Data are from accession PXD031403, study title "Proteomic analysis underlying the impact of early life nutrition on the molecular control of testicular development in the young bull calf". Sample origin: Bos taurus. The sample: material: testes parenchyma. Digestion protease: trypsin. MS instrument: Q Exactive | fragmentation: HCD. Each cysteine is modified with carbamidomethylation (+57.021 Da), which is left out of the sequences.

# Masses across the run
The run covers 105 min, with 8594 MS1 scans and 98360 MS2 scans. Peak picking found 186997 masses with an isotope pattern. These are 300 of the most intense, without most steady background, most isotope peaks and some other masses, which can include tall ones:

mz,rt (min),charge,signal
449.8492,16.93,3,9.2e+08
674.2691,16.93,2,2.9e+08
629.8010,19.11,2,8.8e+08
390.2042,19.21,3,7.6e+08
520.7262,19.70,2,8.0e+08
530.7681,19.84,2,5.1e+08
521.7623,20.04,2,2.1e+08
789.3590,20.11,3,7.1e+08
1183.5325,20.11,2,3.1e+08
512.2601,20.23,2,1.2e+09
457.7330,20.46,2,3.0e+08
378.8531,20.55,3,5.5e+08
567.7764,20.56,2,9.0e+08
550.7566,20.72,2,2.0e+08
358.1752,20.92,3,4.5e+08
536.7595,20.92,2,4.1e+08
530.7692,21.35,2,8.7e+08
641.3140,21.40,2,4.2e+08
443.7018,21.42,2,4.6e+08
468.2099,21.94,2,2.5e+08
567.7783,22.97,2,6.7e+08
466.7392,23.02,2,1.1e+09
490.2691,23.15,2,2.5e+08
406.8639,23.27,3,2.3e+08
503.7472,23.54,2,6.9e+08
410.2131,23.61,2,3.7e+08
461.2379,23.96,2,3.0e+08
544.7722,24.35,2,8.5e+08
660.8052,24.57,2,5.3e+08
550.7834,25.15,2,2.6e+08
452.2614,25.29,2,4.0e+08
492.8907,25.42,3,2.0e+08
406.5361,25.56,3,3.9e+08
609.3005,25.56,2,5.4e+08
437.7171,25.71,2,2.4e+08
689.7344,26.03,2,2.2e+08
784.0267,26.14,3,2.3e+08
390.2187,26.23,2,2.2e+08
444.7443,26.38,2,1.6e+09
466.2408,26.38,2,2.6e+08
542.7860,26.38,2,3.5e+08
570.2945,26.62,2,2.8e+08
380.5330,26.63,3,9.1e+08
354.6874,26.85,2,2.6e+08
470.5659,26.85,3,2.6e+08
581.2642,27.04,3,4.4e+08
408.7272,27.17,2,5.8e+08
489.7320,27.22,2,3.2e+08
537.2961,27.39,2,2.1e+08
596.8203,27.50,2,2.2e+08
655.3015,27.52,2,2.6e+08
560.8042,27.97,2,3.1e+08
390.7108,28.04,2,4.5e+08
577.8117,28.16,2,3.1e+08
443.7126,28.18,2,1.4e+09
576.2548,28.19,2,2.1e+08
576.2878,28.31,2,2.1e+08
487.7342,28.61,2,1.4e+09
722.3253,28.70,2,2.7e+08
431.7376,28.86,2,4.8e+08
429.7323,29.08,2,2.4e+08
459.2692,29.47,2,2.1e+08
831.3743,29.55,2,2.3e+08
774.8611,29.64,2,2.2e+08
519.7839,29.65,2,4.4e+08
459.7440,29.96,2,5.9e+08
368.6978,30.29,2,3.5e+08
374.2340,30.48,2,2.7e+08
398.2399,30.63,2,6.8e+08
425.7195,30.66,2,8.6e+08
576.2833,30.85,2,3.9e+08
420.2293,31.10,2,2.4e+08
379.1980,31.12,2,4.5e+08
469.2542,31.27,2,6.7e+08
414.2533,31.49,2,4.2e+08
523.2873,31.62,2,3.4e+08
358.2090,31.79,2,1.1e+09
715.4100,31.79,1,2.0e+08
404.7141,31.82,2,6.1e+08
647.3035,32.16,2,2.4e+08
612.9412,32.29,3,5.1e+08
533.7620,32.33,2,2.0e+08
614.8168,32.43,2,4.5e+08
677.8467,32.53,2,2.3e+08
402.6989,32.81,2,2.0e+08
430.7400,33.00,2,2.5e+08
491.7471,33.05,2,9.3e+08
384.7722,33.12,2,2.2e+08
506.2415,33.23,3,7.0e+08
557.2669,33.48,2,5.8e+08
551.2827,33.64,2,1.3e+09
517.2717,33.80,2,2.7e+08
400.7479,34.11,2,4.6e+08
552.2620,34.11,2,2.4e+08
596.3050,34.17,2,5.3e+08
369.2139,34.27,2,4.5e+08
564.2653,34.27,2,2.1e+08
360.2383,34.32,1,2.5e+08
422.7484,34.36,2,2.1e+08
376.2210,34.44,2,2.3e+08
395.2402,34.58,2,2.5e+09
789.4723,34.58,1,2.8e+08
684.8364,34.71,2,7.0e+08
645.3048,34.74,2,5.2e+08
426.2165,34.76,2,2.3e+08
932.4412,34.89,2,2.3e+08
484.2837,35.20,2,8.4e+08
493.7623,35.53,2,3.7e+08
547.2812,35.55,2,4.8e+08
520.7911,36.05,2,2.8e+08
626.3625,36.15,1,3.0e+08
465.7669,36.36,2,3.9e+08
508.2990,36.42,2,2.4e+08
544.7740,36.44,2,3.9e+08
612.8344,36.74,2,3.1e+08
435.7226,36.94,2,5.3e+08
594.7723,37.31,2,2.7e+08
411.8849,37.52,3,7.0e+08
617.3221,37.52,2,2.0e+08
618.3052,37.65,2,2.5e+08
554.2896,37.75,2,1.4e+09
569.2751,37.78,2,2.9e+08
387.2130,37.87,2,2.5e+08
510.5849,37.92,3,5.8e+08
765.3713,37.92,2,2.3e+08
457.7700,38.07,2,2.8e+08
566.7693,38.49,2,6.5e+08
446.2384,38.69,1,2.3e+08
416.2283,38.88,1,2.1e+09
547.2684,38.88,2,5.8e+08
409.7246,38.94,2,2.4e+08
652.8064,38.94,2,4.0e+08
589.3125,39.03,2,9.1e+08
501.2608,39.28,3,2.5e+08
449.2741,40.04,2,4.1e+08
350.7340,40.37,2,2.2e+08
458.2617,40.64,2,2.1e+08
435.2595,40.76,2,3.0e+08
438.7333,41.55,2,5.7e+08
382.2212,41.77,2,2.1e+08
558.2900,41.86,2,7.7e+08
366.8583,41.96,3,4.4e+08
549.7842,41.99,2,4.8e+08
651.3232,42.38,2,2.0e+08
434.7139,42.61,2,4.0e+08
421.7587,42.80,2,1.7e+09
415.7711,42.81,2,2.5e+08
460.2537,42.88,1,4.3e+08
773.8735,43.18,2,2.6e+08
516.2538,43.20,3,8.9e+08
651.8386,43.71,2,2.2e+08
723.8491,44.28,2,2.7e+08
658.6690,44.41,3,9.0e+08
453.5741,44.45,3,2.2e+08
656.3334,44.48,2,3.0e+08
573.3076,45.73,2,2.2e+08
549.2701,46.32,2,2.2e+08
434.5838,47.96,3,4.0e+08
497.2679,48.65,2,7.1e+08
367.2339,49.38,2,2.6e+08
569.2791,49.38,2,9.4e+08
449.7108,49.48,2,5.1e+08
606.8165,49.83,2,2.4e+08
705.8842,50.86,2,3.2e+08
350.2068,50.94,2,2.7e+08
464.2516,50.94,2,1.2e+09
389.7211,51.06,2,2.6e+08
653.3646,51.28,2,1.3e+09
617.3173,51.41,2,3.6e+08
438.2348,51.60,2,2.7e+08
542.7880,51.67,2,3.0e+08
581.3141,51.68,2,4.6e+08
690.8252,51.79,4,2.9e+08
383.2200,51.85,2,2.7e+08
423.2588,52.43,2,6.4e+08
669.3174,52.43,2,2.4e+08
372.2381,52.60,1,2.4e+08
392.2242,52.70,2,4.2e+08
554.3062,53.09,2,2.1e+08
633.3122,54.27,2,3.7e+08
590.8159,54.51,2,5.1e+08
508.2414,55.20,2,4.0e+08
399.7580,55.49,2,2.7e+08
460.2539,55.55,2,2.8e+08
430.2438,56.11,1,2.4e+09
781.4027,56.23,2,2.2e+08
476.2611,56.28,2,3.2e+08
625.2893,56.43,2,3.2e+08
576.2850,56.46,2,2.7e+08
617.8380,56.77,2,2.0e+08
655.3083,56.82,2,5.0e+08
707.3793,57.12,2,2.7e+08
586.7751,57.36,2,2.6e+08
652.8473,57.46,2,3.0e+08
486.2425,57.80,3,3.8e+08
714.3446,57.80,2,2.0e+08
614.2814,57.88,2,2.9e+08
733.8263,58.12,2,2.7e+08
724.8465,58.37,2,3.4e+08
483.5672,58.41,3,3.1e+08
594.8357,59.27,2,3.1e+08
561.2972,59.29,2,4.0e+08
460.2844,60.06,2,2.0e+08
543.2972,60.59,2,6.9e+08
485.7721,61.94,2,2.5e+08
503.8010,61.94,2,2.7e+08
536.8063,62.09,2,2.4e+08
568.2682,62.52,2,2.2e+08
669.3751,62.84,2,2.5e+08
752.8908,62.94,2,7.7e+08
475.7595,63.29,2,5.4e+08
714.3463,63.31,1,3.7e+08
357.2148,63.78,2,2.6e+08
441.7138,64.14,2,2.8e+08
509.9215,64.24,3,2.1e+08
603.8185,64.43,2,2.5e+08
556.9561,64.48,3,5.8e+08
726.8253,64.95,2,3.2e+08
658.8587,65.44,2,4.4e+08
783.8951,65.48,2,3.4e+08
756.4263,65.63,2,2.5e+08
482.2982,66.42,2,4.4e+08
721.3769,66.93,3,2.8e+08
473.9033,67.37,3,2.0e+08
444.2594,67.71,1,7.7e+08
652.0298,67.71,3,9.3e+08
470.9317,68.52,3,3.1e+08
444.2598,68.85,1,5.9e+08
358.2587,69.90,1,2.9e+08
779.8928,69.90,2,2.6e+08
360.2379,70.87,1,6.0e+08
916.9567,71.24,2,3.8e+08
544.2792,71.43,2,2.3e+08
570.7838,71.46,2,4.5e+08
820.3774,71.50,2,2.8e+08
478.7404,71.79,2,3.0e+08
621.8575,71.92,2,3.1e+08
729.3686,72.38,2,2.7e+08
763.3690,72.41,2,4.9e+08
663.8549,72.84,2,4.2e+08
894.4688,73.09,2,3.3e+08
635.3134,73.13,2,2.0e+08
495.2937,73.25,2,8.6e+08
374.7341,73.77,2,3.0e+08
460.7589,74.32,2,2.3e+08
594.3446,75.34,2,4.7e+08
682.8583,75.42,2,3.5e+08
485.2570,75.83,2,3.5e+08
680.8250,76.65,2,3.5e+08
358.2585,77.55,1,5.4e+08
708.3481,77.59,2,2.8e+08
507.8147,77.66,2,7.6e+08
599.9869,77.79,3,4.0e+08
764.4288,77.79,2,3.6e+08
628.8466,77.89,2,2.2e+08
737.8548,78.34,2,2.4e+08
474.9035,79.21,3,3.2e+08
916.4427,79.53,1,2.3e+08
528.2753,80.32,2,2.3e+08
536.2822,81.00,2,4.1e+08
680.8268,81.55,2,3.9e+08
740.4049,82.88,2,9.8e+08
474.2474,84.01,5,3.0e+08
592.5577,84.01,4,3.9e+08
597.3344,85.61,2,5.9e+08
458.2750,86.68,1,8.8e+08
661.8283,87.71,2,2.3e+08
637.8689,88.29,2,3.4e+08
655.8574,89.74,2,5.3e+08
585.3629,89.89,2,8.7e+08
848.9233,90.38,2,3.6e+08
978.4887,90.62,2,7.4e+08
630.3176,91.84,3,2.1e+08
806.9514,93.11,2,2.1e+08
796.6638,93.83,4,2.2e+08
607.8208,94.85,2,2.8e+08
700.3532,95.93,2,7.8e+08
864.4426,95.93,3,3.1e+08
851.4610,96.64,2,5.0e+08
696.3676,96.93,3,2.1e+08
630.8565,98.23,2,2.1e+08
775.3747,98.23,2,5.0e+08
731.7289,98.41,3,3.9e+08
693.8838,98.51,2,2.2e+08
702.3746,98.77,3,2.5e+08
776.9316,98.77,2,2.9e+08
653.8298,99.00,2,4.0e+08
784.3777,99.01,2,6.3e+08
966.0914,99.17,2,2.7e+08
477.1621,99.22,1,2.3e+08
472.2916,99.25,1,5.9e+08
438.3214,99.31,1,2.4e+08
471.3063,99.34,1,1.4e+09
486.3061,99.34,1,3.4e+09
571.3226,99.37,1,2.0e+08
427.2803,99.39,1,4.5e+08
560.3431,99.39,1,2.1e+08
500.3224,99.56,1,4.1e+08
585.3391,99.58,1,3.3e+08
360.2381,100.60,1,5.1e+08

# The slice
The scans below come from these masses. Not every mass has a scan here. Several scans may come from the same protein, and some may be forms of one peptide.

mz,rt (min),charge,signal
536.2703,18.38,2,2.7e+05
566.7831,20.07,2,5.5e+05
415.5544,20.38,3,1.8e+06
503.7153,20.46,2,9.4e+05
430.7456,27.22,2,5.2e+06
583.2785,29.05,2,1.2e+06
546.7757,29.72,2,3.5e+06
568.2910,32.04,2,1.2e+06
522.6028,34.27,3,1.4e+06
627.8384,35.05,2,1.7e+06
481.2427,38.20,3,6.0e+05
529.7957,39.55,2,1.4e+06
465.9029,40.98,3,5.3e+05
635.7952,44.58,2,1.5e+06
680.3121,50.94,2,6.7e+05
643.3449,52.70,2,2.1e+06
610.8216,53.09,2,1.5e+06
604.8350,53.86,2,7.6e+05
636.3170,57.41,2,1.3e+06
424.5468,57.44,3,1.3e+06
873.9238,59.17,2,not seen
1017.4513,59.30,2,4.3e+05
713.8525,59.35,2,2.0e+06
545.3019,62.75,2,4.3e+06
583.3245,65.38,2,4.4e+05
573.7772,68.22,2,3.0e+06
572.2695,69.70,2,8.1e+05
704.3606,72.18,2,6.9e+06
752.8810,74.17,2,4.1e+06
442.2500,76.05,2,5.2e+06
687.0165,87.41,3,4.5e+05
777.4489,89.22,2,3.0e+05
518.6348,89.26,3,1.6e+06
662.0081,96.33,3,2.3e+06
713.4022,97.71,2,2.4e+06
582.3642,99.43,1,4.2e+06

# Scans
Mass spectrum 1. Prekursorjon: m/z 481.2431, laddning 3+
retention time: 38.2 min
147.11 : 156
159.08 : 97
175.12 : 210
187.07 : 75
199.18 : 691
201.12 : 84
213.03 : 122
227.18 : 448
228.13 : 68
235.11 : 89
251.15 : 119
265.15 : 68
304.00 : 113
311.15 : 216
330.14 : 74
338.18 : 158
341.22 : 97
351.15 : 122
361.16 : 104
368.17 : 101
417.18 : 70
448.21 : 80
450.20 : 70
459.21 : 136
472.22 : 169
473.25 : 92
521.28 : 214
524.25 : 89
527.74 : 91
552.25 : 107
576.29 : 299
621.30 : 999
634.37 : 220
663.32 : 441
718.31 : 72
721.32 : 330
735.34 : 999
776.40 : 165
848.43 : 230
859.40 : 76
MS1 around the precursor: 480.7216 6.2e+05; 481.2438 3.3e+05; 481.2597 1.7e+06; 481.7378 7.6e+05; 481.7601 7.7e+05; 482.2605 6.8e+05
Annotation:
y1 +K	147.11
y6	721.32
y6^2	361.16
b2 +LH	251.15
b5 +VGN	521.28
b6 +I	634.37
Assignment: LHVGNISPTCTN(+0.98)K
Estimated probability: 55%

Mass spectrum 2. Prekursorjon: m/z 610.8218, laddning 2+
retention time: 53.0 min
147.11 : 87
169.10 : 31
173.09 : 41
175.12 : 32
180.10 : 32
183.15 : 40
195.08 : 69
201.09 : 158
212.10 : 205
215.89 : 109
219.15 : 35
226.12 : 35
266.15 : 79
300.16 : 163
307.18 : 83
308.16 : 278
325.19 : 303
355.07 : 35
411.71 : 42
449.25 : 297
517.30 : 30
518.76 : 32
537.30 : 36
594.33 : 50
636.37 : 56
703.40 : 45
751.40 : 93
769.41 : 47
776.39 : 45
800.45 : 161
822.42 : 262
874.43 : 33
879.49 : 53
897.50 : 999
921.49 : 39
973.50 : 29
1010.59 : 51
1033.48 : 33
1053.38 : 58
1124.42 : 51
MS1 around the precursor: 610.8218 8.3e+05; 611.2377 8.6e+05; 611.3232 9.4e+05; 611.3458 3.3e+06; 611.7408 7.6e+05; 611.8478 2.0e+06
Annotation:
y1 +K	147.11
y5	594.33
y7 +PM	822.42
y7^2	411.71
y8 +V	921.49
b2 +AE	201.09
b3 +V	300.16
a2	173.09
Assignment: AEVVPMYGVQK
Estimated probability: 99%
Looks chimeric with: NPLPPSVGVVDK, charge 2, m/z 611.35; its peaks: b2 212.10, b3 325.19, y5 517.30, y7 703.40, y8 800.45, y9 897.50, y10 1010.59

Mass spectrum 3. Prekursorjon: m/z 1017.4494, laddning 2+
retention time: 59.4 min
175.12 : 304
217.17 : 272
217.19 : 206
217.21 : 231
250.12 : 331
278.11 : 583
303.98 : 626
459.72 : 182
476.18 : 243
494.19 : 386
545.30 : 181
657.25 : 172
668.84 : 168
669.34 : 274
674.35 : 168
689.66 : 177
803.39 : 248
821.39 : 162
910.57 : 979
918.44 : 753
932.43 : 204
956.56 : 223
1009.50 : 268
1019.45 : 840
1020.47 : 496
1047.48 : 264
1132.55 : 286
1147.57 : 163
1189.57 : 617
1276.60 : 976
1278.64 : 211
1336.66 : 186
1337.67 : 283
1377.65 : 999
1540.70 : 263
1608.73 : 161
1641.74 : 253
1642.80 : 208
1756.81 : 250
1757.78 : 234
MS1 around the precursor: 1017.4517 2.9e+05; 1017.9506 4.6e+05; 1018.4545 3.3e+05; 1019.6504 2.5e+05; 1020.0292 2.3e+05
Annotation:
y1 +R	175.12
y4 +QLE	545.30
y5 +E	674.35
y6 +E	803.39
y7 +E	932.43
y8 +S	1019.45
y9 +L	1132.55
y10 +G	1189.57
y11 +S	1276.60
y12 +T	1377.65
y13 +Y	1540.70
y14 +T	1641.74
y14^2	821.39
y15 +D	1756.81
b2 +NY	278.11
b4 +DT	494.19
b5 +Y	657.25
b4-18	476.18
a2	250.12
Assignment: NYDTYTSGLSEEEQLER
Estimated probability: 99%

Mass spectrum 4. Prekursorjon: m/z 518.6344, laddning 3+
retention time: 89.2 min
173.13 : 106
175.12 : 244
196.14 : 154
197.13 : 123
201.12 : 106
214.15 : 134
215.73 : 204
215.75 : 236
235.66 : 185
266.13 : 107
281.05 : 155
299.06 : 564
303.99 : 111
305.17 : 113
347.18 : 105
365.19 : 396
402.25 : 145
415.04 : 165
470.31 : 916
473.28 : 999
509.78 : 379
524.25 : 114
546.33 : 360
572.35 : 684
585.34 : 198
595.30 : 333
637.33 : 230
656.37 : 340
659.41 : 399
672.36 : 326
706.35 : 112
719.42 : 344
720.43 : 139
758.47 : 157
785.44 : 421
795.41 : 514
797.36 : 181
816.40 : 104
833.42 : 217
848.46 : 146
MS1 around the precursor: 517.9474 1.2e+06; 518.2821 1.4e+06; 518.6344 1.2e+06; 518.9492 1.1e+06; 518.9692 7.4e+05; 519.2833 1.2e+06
Annotation:
y1 +R	175.12
y4 +PVV	470.31
y4^2	235.66
y5 +D	585.34
y6 +A	656.37
b6	672.36
b7 +L	785.44
Assignment: KLDVTDLLADPVVR
Estimated probability: 90%
Looks chimeric with: QHVPLEEFVANLR, charge 3, m/z 517.95; its peaks: b2 266.13, b3 365.19, y3 402.25, y4 473.28, y5 572.35, y6 719.42, b7 833.42, y7 848.46

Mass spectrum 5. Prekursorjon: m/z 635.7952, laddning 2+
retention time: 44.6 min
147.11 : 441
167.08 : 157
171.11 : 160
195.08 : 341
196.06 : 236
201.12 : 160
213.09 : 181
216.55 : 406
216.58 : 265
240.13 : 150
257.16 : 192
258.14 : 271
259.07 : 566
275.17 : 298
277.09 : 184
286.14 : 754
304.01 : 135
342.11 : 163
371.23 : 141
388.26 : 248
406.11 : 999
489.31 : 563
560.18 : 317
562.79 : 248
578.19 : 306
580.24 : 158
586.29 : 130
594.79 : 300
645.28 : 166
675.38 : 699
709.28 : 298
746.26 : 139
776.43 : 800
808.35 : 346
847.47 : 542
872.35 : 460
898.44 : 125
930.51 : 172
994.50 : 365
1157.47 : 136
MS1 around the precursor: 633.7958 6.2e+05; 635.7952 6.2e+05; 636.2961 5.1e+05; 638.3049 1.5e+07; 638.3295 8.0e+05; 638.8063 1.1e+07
Annotation:
y1 +K	147.11
y2 +Q	275.17
y3 +L	388.26
y5 +WT	675.38
y6 +T	776.43
y7 +A	847.47
y8 +M(+15.99)	994.50
b2 +EM(+15.99)	277.09
y2-18	257.16
y2-17	258.14
y3-17	371.23
y8-64	930.51
b2-64	213.09
b2-18	259.07
b3-18	406.11
b5-18	578.19
Assignment: EM(+15.99)M(+15.99)ATWTLQK
Estimated probability: 99%
Looks chimeric with: LGDLYEEEM(+15.99)R, charge 2, m/z 635.78; its peaks: b2 171.11, b3 286.14, y4 580.24, y5 709.28, y9 1157.47

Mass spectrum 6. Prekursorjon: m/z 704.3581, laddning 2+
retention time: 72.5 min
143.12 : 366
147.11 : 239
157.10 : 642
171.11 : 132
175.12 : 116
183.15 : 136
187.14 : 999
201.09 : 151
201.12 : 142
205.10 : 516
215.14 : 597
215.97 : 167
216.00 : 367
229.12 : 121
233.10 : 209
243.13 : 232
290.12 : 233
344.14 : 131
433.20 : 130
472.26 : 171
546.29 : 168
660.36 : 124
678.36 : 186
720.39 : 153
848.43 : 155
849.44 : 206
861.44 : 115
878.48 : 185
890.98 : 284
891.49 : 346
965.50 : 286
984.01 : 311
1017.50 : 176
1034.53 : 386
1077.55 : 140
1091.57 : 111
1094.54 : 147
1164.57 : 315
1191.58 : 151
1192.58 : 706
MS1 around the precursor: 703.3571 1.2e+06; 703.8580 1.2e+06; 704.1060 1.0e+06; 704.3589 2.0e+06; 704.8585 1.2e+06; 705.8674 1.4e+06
Annotation:
y1 +R	175.12
y5	678.36
y7 +SL	878.48
y8 +S	965.50
y9 +E	1094.54
b2 +EA	201.09
y7-17	861.44
Assignment: EALESSLFEVQR
Estimated probability: 90%

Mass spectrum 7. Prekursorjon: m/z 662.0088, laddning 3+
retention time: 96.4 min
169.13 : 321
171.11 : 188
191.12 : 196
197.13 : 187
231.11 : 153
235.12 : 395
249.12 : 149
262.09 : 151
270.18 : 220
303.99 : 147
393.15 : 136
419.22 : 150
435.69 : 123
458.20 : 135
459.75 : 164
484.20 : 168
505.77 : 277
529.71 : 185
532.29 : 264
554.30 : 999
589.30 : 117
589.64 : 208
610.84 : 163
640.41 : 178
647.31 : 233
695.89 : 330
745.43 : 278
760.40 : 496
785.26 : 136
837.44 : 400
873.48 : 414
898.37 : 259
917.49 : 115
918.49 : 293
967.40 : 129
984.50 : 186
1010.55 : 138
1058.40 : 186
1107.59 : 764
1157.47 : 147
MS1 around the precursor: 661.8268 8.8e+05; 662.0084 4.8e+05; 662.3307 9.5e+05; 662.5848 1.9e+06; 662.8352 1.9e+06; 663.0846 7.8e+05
Annotation:
y4	554.30
y6 +PW	837.44
y6^2	419.22
y7 +F	984.50
y15^3	589.30
a2	191.12
y15^3 13C	589.64
Assignment: AFPVATNGEIFPWHELR
Estimated probability: 60%

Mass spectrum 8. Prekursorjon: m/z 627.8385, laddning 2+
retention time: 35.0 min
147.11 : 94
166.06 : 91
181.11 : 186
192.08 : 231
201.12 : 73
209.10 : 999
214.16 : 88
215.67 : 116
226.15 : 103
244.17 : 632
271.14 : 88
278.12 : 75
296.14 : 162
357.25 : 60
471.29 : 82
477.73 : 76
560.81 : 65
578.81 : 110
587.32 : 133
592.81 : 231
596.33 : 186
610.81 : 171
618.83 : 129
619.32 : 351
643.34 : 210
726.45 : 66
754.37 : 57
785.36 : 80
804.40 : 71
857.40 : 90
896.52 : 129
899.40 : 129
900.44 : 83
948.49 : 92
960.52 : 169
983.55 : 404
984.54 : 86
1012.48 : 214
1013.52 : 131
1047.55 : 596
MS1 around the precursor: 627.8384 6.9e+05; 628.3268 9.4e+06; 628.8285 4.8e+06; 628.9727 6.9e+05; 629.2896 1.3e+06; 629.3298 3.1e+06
Annotation:
y1 +K	147.11
y6	643.34
y8 +EQ	900.44
y9 +L	1013.52
y2-17	201.12
y7-17	754.37
a2	214.16
prec-18^2	618.83
prec-17^2	619.32
Assignment: QLLEQPQAEAK
Estimated probability: 90%
Looks chimeric with: AHSSM(+15.99)VGVNLPK, charge 2, m/z 628.33; its peaks: b2 209.10, y2 244.17, b3 296.14, y3 357.25, y4 471.29, y7 726.45, b8 785.36, b9 899.40, y9 960.52, b10 1012.48, y10 1047.55

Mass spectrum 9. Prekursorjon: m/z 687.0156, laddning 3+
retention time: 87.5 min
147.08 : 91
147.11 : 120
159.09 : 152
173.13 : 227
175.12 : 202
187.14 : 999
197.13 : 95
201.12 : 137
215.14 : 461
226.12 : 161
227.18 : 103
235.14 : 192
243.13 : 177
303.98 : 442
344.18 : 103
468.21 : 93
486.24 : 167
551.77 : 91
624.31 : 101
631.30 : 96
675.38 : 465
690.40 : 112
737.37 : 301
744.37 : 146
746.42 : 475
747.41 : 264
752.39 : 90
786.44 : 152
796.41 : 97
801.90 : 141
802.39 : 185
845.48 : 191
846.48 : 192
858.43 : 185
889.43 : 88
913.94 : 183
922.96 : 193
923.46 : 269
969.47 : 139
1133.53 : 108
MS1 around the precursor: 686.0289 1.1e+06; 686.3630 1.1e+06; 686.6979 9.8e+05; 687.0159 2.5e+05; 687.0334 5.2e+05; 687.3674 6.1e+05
Annotation:
y1 +R	175.12
y6	752.39
y9 +EDH	1133.53
y13^2	737.37
y14^2 +E	801.90
y15^2 +L	858.43
y16^2 +E	922.96
b2 +TI	215.14
b3 +E	344.18
y16-18^2	913.94
b2-18	197.13
a2	187.14
y16^2 13C	923.46
Assignment: TIELEGGLLEDHFETTVR
Estimated probability: 90%

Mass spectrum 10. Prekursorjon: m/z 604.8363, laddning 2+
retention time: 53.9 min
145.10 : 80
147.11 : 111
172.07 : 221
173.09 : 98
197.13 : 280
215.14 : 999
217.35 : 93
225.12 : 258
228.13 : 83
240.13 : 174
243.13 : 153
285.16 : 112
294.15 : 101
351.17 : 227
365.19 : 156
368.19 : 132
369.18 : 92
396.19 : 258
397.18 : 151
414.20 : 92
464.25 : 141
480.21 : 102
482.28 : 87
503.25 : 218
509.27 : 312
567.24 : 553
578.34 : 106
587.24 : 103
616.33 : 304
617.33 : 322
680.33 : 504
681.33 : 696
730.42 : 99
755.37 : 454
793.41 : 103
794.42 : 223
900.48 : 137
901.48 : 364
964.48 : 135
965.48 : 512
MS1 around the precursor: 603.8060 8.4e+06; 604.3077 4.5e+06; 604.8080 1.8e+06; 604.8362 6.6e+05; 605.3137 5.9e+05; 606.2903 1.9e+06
Annotation:
y7	755.37
b3 +VAG	228.13
y7-18^2	369.18
y9-18^2	482.28
Assignment: VAGLLPAEEPGR
Estimated probability: 60%
Looks chimeric with: EIGNIISDAM(+15.99)K, charge 2, m/z 603.81; its peaks: y1 147.11, b2 243.13, y2 294.15, y3 365.19, b4 414.20, y4 480.21, y5 567.24, y6 680.33, y7 793.41, y9 964.48

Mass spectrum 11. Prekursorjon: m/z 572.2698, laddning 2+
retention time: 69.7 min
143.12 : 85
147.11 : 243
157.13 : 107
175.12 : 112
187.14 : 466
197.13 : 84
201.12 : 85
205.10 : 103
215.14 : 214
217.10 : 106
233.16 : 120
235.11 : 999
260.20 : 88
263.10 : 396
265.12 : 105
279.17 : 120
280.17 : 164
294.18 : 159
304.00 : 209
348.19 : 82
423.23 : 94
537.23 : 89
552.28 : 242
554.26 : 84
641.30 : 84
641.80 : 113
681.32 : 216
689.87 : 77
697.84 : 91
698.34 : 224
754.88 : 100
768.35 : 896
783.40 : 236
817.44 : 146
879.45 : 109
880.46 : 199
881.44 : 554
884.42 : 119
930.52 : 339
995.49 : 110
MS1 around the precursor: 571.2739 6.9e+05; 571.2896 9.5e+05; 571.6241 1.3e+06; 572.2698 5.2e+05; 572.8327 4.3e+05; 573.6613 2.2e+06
Annotation:
y1 +R	175.12
y3 +TF	423.23
y4 +E	552.28
y5 +E	681.32
y6 +S	768.35
y7 +L	881.44
b2 +DF	263.10
a2	235.11
a3	348.19
internal LS	201.12
Assignment: DFLSEETFR
Estimated probability: 99%

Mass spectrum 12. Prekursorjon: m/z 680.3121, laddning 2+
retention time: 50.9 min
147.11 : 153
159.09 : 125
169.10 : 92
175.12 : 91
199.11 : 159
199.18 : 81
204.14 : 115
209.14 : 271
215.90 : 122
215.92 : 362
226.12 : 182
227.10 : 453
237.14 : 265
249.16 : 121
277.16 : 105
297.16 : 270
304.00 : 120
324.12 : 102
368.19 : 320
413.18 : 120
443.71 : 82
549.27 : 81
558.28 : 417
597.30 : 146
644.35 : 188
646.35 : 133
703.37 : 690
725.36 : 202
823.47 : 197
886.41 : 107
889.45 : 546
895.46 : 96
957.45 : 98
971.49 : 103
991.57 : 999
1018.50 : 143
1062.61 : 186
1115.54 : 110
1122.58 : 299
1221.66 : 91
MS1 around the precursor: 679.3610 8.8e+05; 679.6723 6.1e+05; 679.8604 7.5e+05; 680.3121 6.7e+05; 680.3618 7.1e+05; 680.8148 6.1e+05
Annotation:
y1 +R	175.12
y5	646.35
y6 +G	703.37
y7 +W	889.45
y8 +E	1018.50
y9 +P	1115.54
y9^2	558.28
y9-18^2	549.27
b3-18	324.12
internal PEW	413.18
Imm-W	159.09
Assignment: EDPEWGTLQER
Estimated probability: 99%
Looks chimeric with: APQAPAPANLVGPR, charge 2, m/z 679.88; its peaks: b2 169.10, b3 297.16, b4 368.19, y8 823.47, y10 991.57, y11 1062.61

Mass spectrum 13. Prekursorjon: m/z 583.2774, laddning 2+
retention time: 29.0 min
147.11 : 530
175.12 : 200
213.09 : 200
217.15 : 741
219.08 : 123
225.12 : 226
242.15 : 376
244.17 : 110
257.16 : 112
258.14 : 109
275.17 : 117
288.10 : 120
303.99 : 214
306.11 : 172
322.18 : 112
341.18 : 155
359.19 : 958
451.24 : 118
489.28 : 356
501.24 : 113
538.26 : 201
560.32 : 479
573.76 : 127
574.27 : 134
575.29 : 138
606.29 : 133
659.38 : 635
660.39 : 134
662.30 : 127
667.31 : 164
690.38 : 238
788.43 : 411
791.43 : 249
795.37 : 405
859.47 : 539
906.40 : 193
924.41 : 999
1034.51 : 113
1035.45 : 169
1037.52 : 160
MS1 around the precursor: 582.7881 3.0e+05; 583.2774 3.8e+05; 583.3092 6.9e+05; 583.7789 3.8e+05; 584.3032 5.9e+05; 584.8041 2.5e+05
Annotation:
y1 +R	175.12
y2 +F	322.18
y3 +E	451.24
y4 +S	538.26
y5 +E	667.31
y6 +Q	795.37
y7 +E	924.41
b2 +LQ	242.15
y7-18	906.40
y8-17	1035.45
b2-17	225.12
prec-18^2	574.27
Assignment: LQEQESEFR
Estimated probability: 99%

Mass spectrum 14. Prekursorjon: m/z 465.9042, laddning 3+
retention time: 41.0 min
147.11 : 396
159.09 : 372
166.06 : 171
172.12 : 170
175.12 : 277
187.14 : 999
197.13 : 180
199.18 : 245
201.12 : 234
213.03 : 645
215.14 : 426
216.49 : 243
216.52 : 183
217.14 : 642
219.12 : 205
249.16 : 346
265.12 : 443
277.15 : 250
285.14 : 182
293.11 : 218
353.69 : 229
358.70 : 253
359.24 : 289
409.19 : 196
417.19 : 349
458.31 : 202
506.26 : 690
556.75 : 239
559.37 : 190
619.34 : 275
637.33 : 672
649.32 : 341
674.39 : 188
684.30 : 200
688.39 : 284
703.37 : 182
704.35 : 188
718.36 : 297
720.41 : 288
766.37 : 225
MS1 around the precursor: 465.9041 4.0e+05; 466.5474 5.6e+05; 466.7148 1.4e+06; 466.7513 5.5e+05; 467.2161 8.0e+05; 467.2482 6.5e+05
Annotation:
y1 +K	147.11
a2	217.14
Assignment: MIISGTTSHFSSK
Estimated probability: 60%

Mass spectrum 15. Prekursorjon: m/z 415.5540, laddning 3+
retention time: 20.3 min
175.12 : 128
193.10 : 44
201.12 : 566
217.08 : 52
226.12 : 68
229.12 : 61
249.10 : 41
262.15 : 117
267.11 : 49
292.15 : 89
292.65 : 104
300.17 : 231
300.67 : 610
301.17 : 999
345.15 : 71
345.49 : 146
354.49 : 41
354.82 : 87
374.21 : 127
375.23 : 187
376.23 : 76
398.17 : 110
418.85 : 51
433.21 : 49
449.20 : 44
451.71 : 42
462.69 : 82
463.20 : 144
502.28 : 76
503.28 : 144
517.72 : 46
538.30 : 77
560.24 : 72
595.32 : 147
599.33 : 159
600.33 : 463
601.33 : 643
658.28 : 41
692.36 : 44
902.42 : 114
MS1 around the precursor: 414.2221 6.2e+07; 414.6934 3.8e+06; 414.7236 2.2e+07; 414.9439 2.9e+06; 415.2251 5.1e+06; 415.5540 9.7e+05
Annotation:
y1 +R	175.12
y3 +EE	433.21
y8	902.42
y8^2	451.71
Assignment: ITKPDGTVEER
Estimated probability: 90%

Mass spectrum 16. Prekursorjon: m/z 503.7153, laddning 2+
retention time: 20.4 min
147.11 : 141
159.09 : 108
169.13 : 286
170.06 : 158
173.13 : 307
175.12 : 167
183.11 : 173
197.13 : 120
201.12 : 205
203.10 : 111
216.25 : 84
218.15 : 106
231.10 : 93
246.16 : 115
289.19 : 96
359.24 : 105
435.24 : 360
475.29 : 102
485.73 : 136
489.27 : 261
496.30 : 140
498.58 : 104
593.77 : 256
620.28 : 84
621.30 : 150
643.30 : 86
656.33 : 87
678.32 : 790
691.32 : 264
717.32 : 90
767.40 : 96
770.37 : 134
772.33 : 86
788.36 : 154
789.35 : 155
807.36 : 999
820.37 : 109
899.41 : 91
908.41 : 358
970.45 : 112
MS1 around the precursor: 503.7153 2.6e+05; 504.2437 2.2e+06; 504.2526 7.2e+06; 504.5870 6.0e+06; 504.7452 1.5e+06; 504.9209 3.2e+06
Annotation: -
Assignment: no reliable match

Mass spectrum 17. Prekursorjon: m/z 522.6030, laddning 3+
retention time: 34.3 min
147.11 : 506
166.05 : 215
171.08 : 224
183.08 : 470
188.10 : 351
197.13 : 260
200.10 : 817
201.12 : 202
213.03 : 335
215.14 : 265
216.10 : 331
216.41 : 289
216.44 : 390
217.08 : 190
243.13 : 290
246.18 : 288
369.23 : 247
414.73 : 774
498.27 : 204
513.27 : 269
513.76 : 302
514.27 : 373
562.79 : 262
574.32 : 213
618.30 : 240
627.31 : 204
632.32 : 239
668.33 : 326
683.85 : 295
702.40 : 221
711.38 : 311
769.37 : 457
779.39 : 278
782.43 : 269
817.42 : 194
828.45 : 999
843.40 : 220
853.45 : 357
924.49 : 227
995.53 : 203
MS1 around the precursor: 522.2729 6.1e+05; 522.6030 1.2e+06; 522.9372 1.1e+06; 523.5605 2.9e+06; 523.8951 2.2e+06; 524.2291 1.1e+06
Annotation:
y1 +K	147.11
y2 +V	246.18
y5 +AQE	574.32
y6 +H	711.38
y7 +A	782.43
y8 +A	853.45
y9 +A	924.49
y10 +A	995.53
y10^2	498.27
y11^2 +E	562.79
y12^2 +E	627.31
y13^2 +L	683.85
b2 +AQ	200.10
y12-18^2	618.30
b2-17	183.08
Assignment: AQLEEAAAAHAQEVK
Estimated probability: 99%

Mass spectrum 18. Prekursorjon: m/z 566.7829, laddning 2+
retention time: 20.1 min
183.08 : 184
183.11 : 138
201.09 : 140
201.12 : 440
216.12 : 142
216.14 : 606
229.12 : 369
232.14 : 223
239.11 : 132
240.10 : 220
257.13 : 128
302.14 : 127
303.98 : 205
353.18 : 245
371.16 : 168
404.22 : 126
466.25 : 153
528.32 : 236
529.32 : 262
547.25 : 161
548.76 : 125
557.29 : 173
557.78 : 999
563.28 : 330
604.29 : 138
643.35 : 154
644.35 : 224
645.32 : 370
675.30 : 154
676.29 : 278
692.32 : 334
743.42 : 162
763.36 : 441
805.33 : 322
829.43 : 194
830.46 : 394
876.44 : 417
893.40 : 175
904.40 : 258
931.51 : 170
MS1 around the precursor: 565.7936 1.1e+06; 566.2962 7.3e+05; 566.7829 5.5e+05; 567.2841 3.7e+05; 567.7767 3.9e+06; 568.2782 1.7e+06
Annotation:
y5	563.28
y6 +E	692.32
y7 +A	763.36
y8 +L	876.44
b2 +QQ	257.13
y6-17	675.30
b2-18	239.11
b2-17	240.10
b3-17	353.18
prec-18^2	557.78
internal AET	302.14
Assignment: QQLAETEASR
Estimated probability: 90%

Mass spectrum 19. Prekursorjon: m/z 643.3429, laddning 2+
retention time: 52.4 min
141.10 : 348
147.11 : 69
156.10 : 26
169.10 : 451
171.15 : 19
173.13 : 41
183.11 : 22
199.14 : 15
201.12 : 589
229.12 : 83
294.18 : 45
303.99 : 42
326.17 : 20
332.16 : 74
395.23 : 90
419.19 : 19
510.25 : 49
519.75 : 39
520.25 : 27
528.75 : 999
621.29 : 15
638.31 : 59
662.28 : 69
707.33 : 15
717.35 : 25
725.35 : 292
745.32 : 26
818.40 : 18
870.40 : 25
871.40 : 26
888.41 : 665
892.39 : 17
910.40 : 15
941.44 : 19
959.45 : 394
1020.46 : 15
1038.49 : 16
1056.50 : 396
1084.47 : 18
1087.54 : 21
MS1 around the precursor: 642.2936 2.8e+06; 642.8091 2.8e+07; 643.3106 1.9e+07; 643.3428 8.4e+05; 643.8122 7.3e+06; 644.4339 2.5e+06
Annotation:
y6	717.35
y9 +EQL	1087.54
b2 +VV	199.14
a2	171.15
Assignment: VVEQLQDLEGR
Estimated probability: 40%
Alternatives: VVPCLVAPM(+15.99)AGR (prob. 15%)
Looks chimeric with: DIPAYSQDTFK, charge 2, m/z 642.81; its peaks: y1 147.11, b2 229.12, y2 294.18, b3 326.17, y3 395.23, y4 510.25, y5 638.31, y6 725.35, y7 888.41, y8 959.45, y9 1056.50

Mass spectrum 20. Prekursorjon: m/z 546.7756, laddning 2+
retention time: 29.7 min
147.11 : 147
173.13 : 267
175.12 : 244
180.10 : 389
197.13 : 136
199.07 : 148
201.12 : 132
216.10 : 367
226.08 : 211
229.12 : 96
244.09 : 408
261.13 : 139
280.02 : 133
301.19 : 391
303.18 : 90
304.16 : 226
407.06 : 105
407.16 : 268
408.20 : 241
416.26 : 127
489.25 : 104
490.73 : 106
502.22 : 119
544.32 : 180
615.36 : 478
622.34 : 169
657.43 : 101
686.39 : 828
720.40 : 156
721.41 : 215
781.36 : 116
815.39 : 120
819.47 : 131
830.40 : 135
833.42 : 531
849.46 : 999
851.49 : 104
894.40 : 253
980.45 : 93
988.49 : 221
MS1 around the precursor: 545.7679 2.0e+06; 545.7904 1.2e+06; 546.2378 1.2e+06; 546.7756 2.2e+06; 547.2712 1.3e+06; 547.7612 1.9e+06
Annotation:
y1 +R	175.12
y2 +Q	303.18
y3 +L	416.26
y4 +Q	544.32
y5 +A	615.36
y6 +A	686.39
y7 +Y	849.46
b2 +NE	244.09
b3 +Y	407.16
b2-18	226.08
a2	216.10
Assignment: NEYAAQLQR
Estimated probability: 99%

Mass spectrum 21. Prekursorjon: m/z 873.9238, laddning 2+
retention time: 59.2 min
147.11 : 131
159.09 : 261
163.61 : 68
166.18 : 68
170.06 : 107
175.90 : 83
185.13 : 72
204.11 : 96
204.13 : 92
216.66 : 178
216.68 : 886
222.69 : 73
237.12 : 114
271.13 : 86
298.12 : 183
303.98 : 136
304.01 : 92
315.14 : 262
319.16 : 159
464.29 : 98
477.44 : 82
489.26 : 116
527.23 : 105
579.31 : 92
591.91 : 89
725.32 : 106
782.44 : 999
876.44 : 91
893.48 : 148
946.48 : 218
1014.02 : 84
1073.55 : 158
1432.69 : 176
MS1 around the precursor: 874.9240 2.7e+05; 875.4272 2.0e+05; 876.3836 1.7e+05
Annotation:
y1 +K	147.11
y2 +G	204.13
y3 +D	319.16
y5 +AV	489.26
y8 +PPV	782.44
y10 +YQ	1073.55
y13 +TEE	1432.69
b2 +WQ	315.14
y9-17	893.48
b2-17	298.12
internal PPVAVD	579.31
Imm-W	159.09
Assignment: WQTEEYQPPVAVDGK
Estimated probability: 99%

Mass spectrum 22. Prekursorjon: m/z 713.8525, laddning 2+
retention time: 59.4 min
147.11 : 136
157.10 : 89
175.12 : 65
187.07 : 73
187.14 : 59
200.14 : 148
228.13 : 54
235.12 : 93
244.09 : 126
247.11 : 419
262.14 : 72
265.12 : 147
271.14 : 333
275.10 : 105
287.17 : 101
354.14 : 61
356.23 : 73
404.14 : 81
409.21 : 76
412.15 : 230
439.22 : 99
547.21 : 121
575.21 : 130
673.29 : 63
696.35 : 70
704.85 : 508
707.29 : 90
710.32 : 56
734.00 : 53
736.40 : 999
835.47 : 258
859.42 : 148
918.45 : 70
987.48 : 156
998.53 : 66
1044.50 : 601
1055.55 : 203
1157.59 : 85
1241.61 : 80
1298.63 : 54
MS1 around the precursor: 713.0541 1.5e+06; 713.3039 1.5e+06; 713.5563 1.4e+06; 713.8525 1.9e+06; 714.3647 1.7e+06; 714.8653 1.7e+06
Annotation:
y1 +R	175.12
y6	736.40
y7 +V	835.47
y8 +Y	998.53
y9 +G	1055.55
y11 +GE	1241.61
y12 +G	1298.63
b4-18	354.14
b5-17	412.15
b6-17	575.21
b7-18	673.29
prec-18^2	704.85
internal GE	187.07
internal GGE	244.09
Assignment: QGGEGYVPTSYLR
Estimated probability: 99%

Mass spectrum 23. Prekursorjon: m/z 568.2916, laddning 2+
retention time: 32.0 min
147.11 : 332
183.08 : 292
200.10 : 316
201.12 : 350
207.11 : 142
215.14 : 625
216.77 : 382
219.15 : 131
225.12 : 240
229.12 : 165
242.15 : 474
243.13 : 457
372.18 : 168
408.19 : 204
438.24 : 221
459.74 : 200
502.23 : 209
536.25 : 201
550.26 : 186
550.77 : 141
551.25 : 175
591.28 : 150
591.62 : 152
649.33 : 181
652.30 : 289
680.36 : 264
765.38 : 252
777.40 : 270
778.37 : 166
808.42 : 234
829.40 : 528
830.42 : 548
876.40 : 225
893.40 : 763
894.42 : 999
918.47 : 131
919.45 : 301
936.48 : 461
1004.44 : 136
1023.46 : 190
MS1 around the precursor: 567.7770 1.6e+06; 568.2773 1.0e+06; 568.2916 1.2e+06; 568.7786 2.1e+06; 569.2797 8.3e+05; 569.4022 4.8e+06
Annotation:
y1 +K	147.11
y4 +SGF	438.24
y6 +LE	680.36
y7 +Q	808.42
y8 +Q	936.48
b2 +AQ	200.10
y8-18	918.47
y8-17	919.45
y8-18^2	459.74
b2-17	183.08
Assignment: AQQQLESGFK
Estimated probability: 99%
Looks chimeric with: LEELTM(+15.99)DAAK, charge 2, m/z 568.78; its peaks: b2 243.13, b3 372.18, y5 551.25, y6 652.30, y7 765.38, y8 894.42, y9 1023.46

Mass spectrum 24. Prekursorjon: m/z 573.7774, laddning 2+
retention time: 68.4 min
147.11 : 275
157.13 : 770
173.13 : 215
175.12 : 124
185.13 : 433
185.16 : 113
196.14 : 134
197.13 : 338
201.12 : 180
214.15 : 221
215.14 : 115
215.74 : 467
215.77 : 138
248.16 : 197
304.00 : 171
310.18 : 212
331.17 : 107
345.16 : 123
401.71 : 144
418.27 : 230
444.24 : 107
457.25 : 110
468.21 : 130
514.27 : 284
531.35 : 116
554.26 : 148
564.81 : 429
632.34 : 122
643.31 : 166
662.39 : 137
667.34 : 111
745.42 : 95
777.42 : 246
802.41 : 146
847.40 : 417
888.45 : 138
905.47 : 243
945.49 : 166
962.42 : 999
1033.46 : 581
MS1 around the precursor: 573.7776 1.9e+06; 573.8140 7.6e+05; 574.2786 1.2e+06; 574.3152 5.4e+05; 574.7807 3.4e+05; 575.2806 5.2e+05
Annotation:
y1 +K	147.11
y2 +Y	310.18
y3 +F	457.25
y4 +G	514.27
y5 +E	643.31
y7 +GF	847.40
y8 +D	962.42
y9 +A	1033.46
b2 +LA	185.13
a2	157.13
Assignment: LADGFEGFYK
Estimated probability: 99%

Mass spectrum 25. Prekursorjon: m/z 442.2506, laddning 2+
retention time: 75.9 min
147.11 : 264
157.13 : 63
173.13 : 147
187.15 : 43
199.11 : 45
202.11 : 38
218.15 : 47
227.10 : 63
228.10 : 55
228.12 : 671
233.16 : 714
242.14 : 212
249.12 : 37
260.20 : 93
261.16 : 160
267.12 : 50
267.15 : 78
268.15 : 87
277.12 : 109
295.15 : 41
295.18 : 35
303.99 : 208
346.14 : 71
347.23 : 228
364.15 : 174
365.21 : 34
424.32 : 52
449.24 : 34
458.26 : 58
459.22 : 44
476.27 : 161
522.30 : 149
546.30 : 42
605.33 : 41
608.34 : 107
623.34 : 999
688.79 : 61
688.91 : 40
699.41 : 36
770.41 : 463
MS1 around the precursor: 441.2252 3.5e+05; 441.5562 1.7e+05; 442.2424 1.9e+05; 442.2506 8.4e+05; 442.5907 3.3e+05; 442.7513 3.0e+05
Annotation:
y1 +K	147.11
y2 +L	260.20
y3 +S	347.23
y4 +E	476.27
y5 +F	623.34
y6 +F	770.41
b2 +LF	261.16
y4-18	458.26
y5-18	605.33
a2	233.16
internal FE-28	249.12
internal FE	277.12
internal FES-18	346.14
internal FES	364.15
Assignment: LFFESLK
Estimated probability: 99%

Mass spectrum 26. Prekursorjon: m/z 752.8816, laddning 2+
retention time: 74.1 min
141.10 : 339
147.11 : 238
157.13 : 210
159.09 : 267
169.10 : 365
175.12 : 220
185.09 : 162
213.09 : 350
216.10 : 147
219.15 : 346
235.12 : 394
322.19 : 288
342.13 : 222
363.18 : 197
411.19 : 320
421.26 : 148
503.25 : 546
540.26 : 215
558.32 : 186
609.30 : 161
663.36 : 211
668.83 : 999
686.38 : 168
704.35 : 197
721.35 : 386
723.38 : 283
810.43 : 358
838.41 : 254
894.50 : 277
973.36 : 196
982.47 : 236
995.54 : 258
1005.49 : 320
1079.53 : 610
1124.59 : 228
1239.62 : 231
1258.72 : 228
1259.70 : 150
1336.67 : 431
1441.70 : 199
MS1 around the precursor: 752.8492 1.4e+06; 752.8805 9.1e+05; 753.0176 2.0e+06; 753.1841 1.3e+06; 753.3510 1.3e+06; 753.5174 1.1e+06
Annotation:
y1 +K	147.11
y8	894.50
y9 +T	995.54
y10 +E	1124.59
y11 +D	1239.62
y12 +P	1336.67
y12^2	668.83
y13^2 +A	704.35
b2 +PA	169.10
a2	141.10
internal PDE	342.13
Assignment: PAPDETSFSEALLK
Estimated probability: 99%

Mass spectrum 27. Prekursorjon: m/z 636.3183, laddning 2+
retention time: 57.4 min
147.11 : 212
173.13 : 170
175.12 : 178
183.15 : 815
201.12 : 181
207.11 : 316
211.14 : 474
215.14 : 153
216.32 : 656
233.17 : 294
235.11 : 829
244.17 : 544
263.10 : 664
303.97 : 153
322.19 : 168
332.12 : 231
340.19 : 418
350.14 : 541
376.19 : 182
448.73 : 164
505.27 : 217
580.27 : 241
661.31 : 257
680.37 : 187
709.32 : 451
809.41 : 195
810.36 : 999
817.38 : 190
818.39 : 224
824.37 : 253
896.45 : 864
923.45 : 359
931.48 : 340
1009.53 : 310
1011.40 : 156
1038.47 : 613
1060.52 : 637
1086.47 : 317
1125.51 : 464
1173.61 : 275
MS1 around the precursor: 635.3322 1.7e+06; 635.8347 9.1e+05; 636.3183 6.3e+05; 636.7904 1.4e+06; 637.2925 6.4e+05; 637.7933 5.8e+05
Against scan 11, the neutral mass is about 128.10 Da heavier. Recurring here: scan 11's b2. Moved by the same mass: scan 11's y4 to 680.37 (y5 here), y5 to 809.41 (y6 here), y6 to 896.45 (y7 here), y7 to 1009.53 (y8 here).
Annotation:
y1 +K	147.11
y5	680.37
y6 +E	809.41
y7 +S	896.45
y7^2	448.73
y8 +L	1009.53
y8^2	505.27
b2 +DF	263.10
b3 +L	376.19
a2	235.11
Assignment: DFLSEETFRK
Estimated probability: 99%

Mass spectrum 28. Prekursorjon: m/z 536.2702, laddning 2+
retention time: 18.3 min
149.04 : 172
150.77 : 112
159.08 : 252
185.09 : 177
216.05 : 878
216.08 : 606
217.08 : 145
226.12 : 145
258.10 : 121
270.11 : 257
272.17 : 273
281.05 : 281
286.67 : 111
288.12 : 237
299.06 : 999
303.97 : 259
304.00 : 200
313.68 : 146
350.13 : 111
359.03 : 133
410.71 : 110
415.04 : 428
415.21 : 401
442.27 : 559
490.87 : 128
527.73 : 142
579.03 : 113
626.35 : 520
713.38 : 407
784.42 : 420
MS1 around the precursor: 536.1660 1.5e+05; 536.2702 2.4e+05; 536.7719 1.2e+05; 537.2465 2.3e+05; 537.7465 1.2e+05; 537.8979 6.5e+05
Annotation:
y4	442.27
y6 +PS	626.35
y6^2	313.68
y7 +S	713.38
y8 +A	784.42
b2 +AS	159.08
b3 +E	288.12
b3-18	270.11
Assignment: ASEASPSPPTK
Estimated probability: 99%

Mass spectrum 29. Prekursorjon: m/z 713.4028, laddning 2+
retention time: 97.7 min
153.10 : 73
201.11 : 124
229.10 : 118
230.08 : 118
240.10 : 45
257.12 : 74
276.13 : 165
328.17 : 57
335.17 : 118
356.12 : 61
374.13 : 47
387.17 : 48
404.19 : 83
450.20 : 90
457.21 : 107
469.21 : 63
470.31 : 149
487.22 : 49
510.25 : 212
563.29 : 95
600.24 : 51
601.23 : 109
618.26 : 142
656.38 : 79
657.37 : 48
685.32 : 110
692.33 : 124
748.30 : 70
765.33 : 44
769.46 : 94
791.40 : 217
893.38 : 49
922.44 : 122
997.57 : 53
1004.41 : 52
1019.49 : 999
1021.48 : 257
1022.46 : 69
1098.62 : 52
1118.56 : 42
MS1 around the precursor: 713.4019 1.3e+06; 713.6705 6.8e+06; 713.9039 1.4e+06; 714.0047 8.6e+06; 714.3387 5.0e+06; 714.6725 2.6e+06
Annotation:
y4	470.31
y6 +AD	656.38
y7 +L	769.46
y9 +DL	997.57
y10 +T	1098.62
Assignment: LDVTDLLADPVVR
Estimated probability: 90%

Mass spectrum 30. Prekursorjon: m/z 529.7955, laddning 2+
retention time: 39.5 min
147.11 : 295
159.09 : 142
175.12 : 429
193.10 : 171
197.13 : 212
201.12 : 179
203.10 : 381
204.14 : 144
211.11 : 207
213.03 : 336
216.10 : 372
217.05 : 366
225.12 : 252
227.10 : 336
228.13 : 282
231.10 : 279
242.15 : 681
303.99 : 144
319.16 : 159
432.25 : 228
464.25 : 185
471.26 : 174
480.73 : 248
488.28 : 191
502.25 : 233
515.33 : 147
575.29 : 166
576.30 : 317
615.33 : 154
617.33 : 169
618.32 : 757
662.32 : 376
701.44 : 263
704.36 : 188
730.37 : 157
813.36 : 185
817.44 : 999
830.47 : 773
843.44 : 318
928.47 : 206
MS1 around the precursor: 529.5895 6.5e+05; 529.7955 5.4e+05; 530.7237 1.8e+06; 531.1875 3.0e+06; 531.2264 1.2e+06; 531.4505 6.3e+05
Annotation:
y1 +K	147.11
y5	576.30
y6 +Q	704.36
y7 +L	817.44
b2 +LQ	242.15
y8-17	928.47
y8-18^2	464.25
b2-17	225.12
Assignment: LQLQSNLDK
Estimated probability: 99%

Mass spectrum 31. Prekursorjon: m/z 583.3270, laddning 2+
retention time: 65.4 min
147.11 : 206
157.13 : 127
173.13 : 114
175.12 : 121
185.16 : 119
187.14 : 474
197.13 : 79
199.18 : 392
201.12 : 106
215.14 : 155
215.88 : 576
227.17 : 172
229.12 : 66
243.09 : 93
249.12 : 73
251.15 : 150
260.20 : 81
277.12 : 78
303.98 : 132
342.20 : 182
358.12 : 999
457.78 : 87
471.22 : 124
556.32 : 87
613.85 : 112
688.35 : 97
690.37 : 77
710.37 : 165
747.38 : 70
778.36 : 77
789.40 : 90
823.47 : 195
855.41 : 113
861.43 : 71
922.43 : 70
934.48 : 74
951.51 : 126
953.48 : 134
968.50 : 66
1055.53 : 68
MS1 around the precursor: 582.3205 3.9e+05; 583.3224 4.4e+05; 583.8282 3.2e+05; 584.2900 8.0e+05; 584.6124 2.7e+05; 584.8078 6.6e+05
Annotation:
y1 +K	147.11
y2 +L	260.20
y6	710.37
y8 +QI	951.51
b2 +TL	215.14
b2-18	197.13
a2	187.14
Assignment: TLQISYEALK
Estimated probability: 99%

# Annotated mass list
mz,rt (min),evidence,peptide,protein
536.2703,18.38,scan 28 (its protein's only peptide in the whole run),ASEASPSPPTK,C17H12orf43 (rests on one peptide)
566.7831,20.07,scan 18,QQLAETEASR,CROCC
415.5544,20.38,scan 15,ITKPDGTVEER,HAX1
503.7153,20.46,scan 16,unassigned,-
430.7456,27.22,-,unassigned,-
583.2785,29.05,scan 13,LQEQESEFR,CROCC
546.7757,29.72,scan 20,NEYAAQLQR,TRIP10
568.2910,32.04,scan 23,AQQQLESGFK,TRIP10
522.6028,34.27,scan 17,AQLEEAAAAHAQEVK,CROCC
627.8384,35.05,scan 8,QLLEQPQAEAK,DMD
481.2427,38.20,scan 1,LHVGNISPTCTN(+0.98)K (uncertain),"RBM4, if the peptide is right"
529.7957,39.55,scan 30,LQLQSNLDK,CROCC
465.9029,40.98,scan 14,MIISGTTSHFSSK (uncertain),"ERAP2, if the peptide is right"
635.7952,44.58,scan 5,EM(+15.99)M(+15.99)ATWTLQK,ERAP2
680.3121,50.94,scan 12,EDPEWGTLQER,ERAP2
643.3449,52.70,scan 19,VVEQLQDLEGR (only a guess),"EIF3G, if the peptide is right"
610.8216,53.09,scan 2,AEVVPMYGVQK,GHITM
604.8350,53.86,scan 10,VAGLLPAEEPGR (uncertain),"EIF3G, if the peptide is right"
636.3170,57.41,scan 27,DFLSEETFRK,ERAP2
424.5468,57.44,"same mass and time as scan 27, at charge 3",DFLSEETFRK,ERAP2
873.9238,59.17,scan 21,WQTEEYQPPVAVDGK,XPC
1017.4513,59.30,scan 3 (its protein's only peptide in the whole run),NYDTYTSGLSEEEQLER,RHBDD1 (rests on one peptide)
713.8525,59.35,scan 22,QGGEGYVPTSYLR,TRIP10
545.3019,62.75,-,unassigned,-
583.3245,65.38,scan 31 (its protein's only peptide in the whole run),TLQISYEALK,ENTR1 (rests on one peptide)
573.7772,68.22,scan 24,LADGFEGFYK,ERAP2
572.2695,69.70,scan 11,DFLSEETFR,ERAP2
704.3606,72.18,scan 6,EALESSLFEVQR,CROCC
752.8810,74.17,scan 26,PAPDETSFSEALLK,ILF2
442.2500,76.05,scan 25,LFFESLK,ERAP2
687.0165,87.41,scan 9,TIELEGGLLEDHFETTVR,ERAP2
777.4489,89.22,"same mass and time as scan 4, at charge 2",KLDVTDLLADPVVR,SCD5
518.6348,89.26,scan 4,KLDVTDLLADPVVR,SCD5
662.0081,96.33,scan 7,AFPVATNGEIFPWHELR (uncertain),"ERAP2, if the peptide is right"
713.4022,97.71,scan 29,LDVTDLLADPVVR,SCD5
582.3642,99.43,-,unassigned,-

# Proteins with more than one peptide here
- Scans 4 and 29: 2 peptides of Stearoyl-CoA desaturase 5 (SCD5, Q2KIA4). These scans cover residues 178-191 of its 335 residues.
- Scans 5, 9, 11, 12, 24, 25 and 27: 7 peptides of Endoplasmic reticulum aminopeptidase 2 (ERAP2, A6QPT7). These scans cover residues 166-175, 235-252, 461-470, 530-539, 567-577 and 910-916 of its 954 residues. Scans 7 and 14 may belong here too.
- Scans 6, 13, 17, 18 and 30: 5 peptides of Ciliary rootlet coiled-coil, rootletin (CROCC, E1BBS9). These scans cover residues 361-369, 883-894, 1098-1112, 1328-1336 and 1506-1515 of its 1980 residues.
- Scans 20, 22 and 23: 3 peptides of Thyroid hormone receptor interactor 10 (TRIP10, A2VDU0). These scans cover residues 123-132, 188-196 and 587-599 of its 603 residues.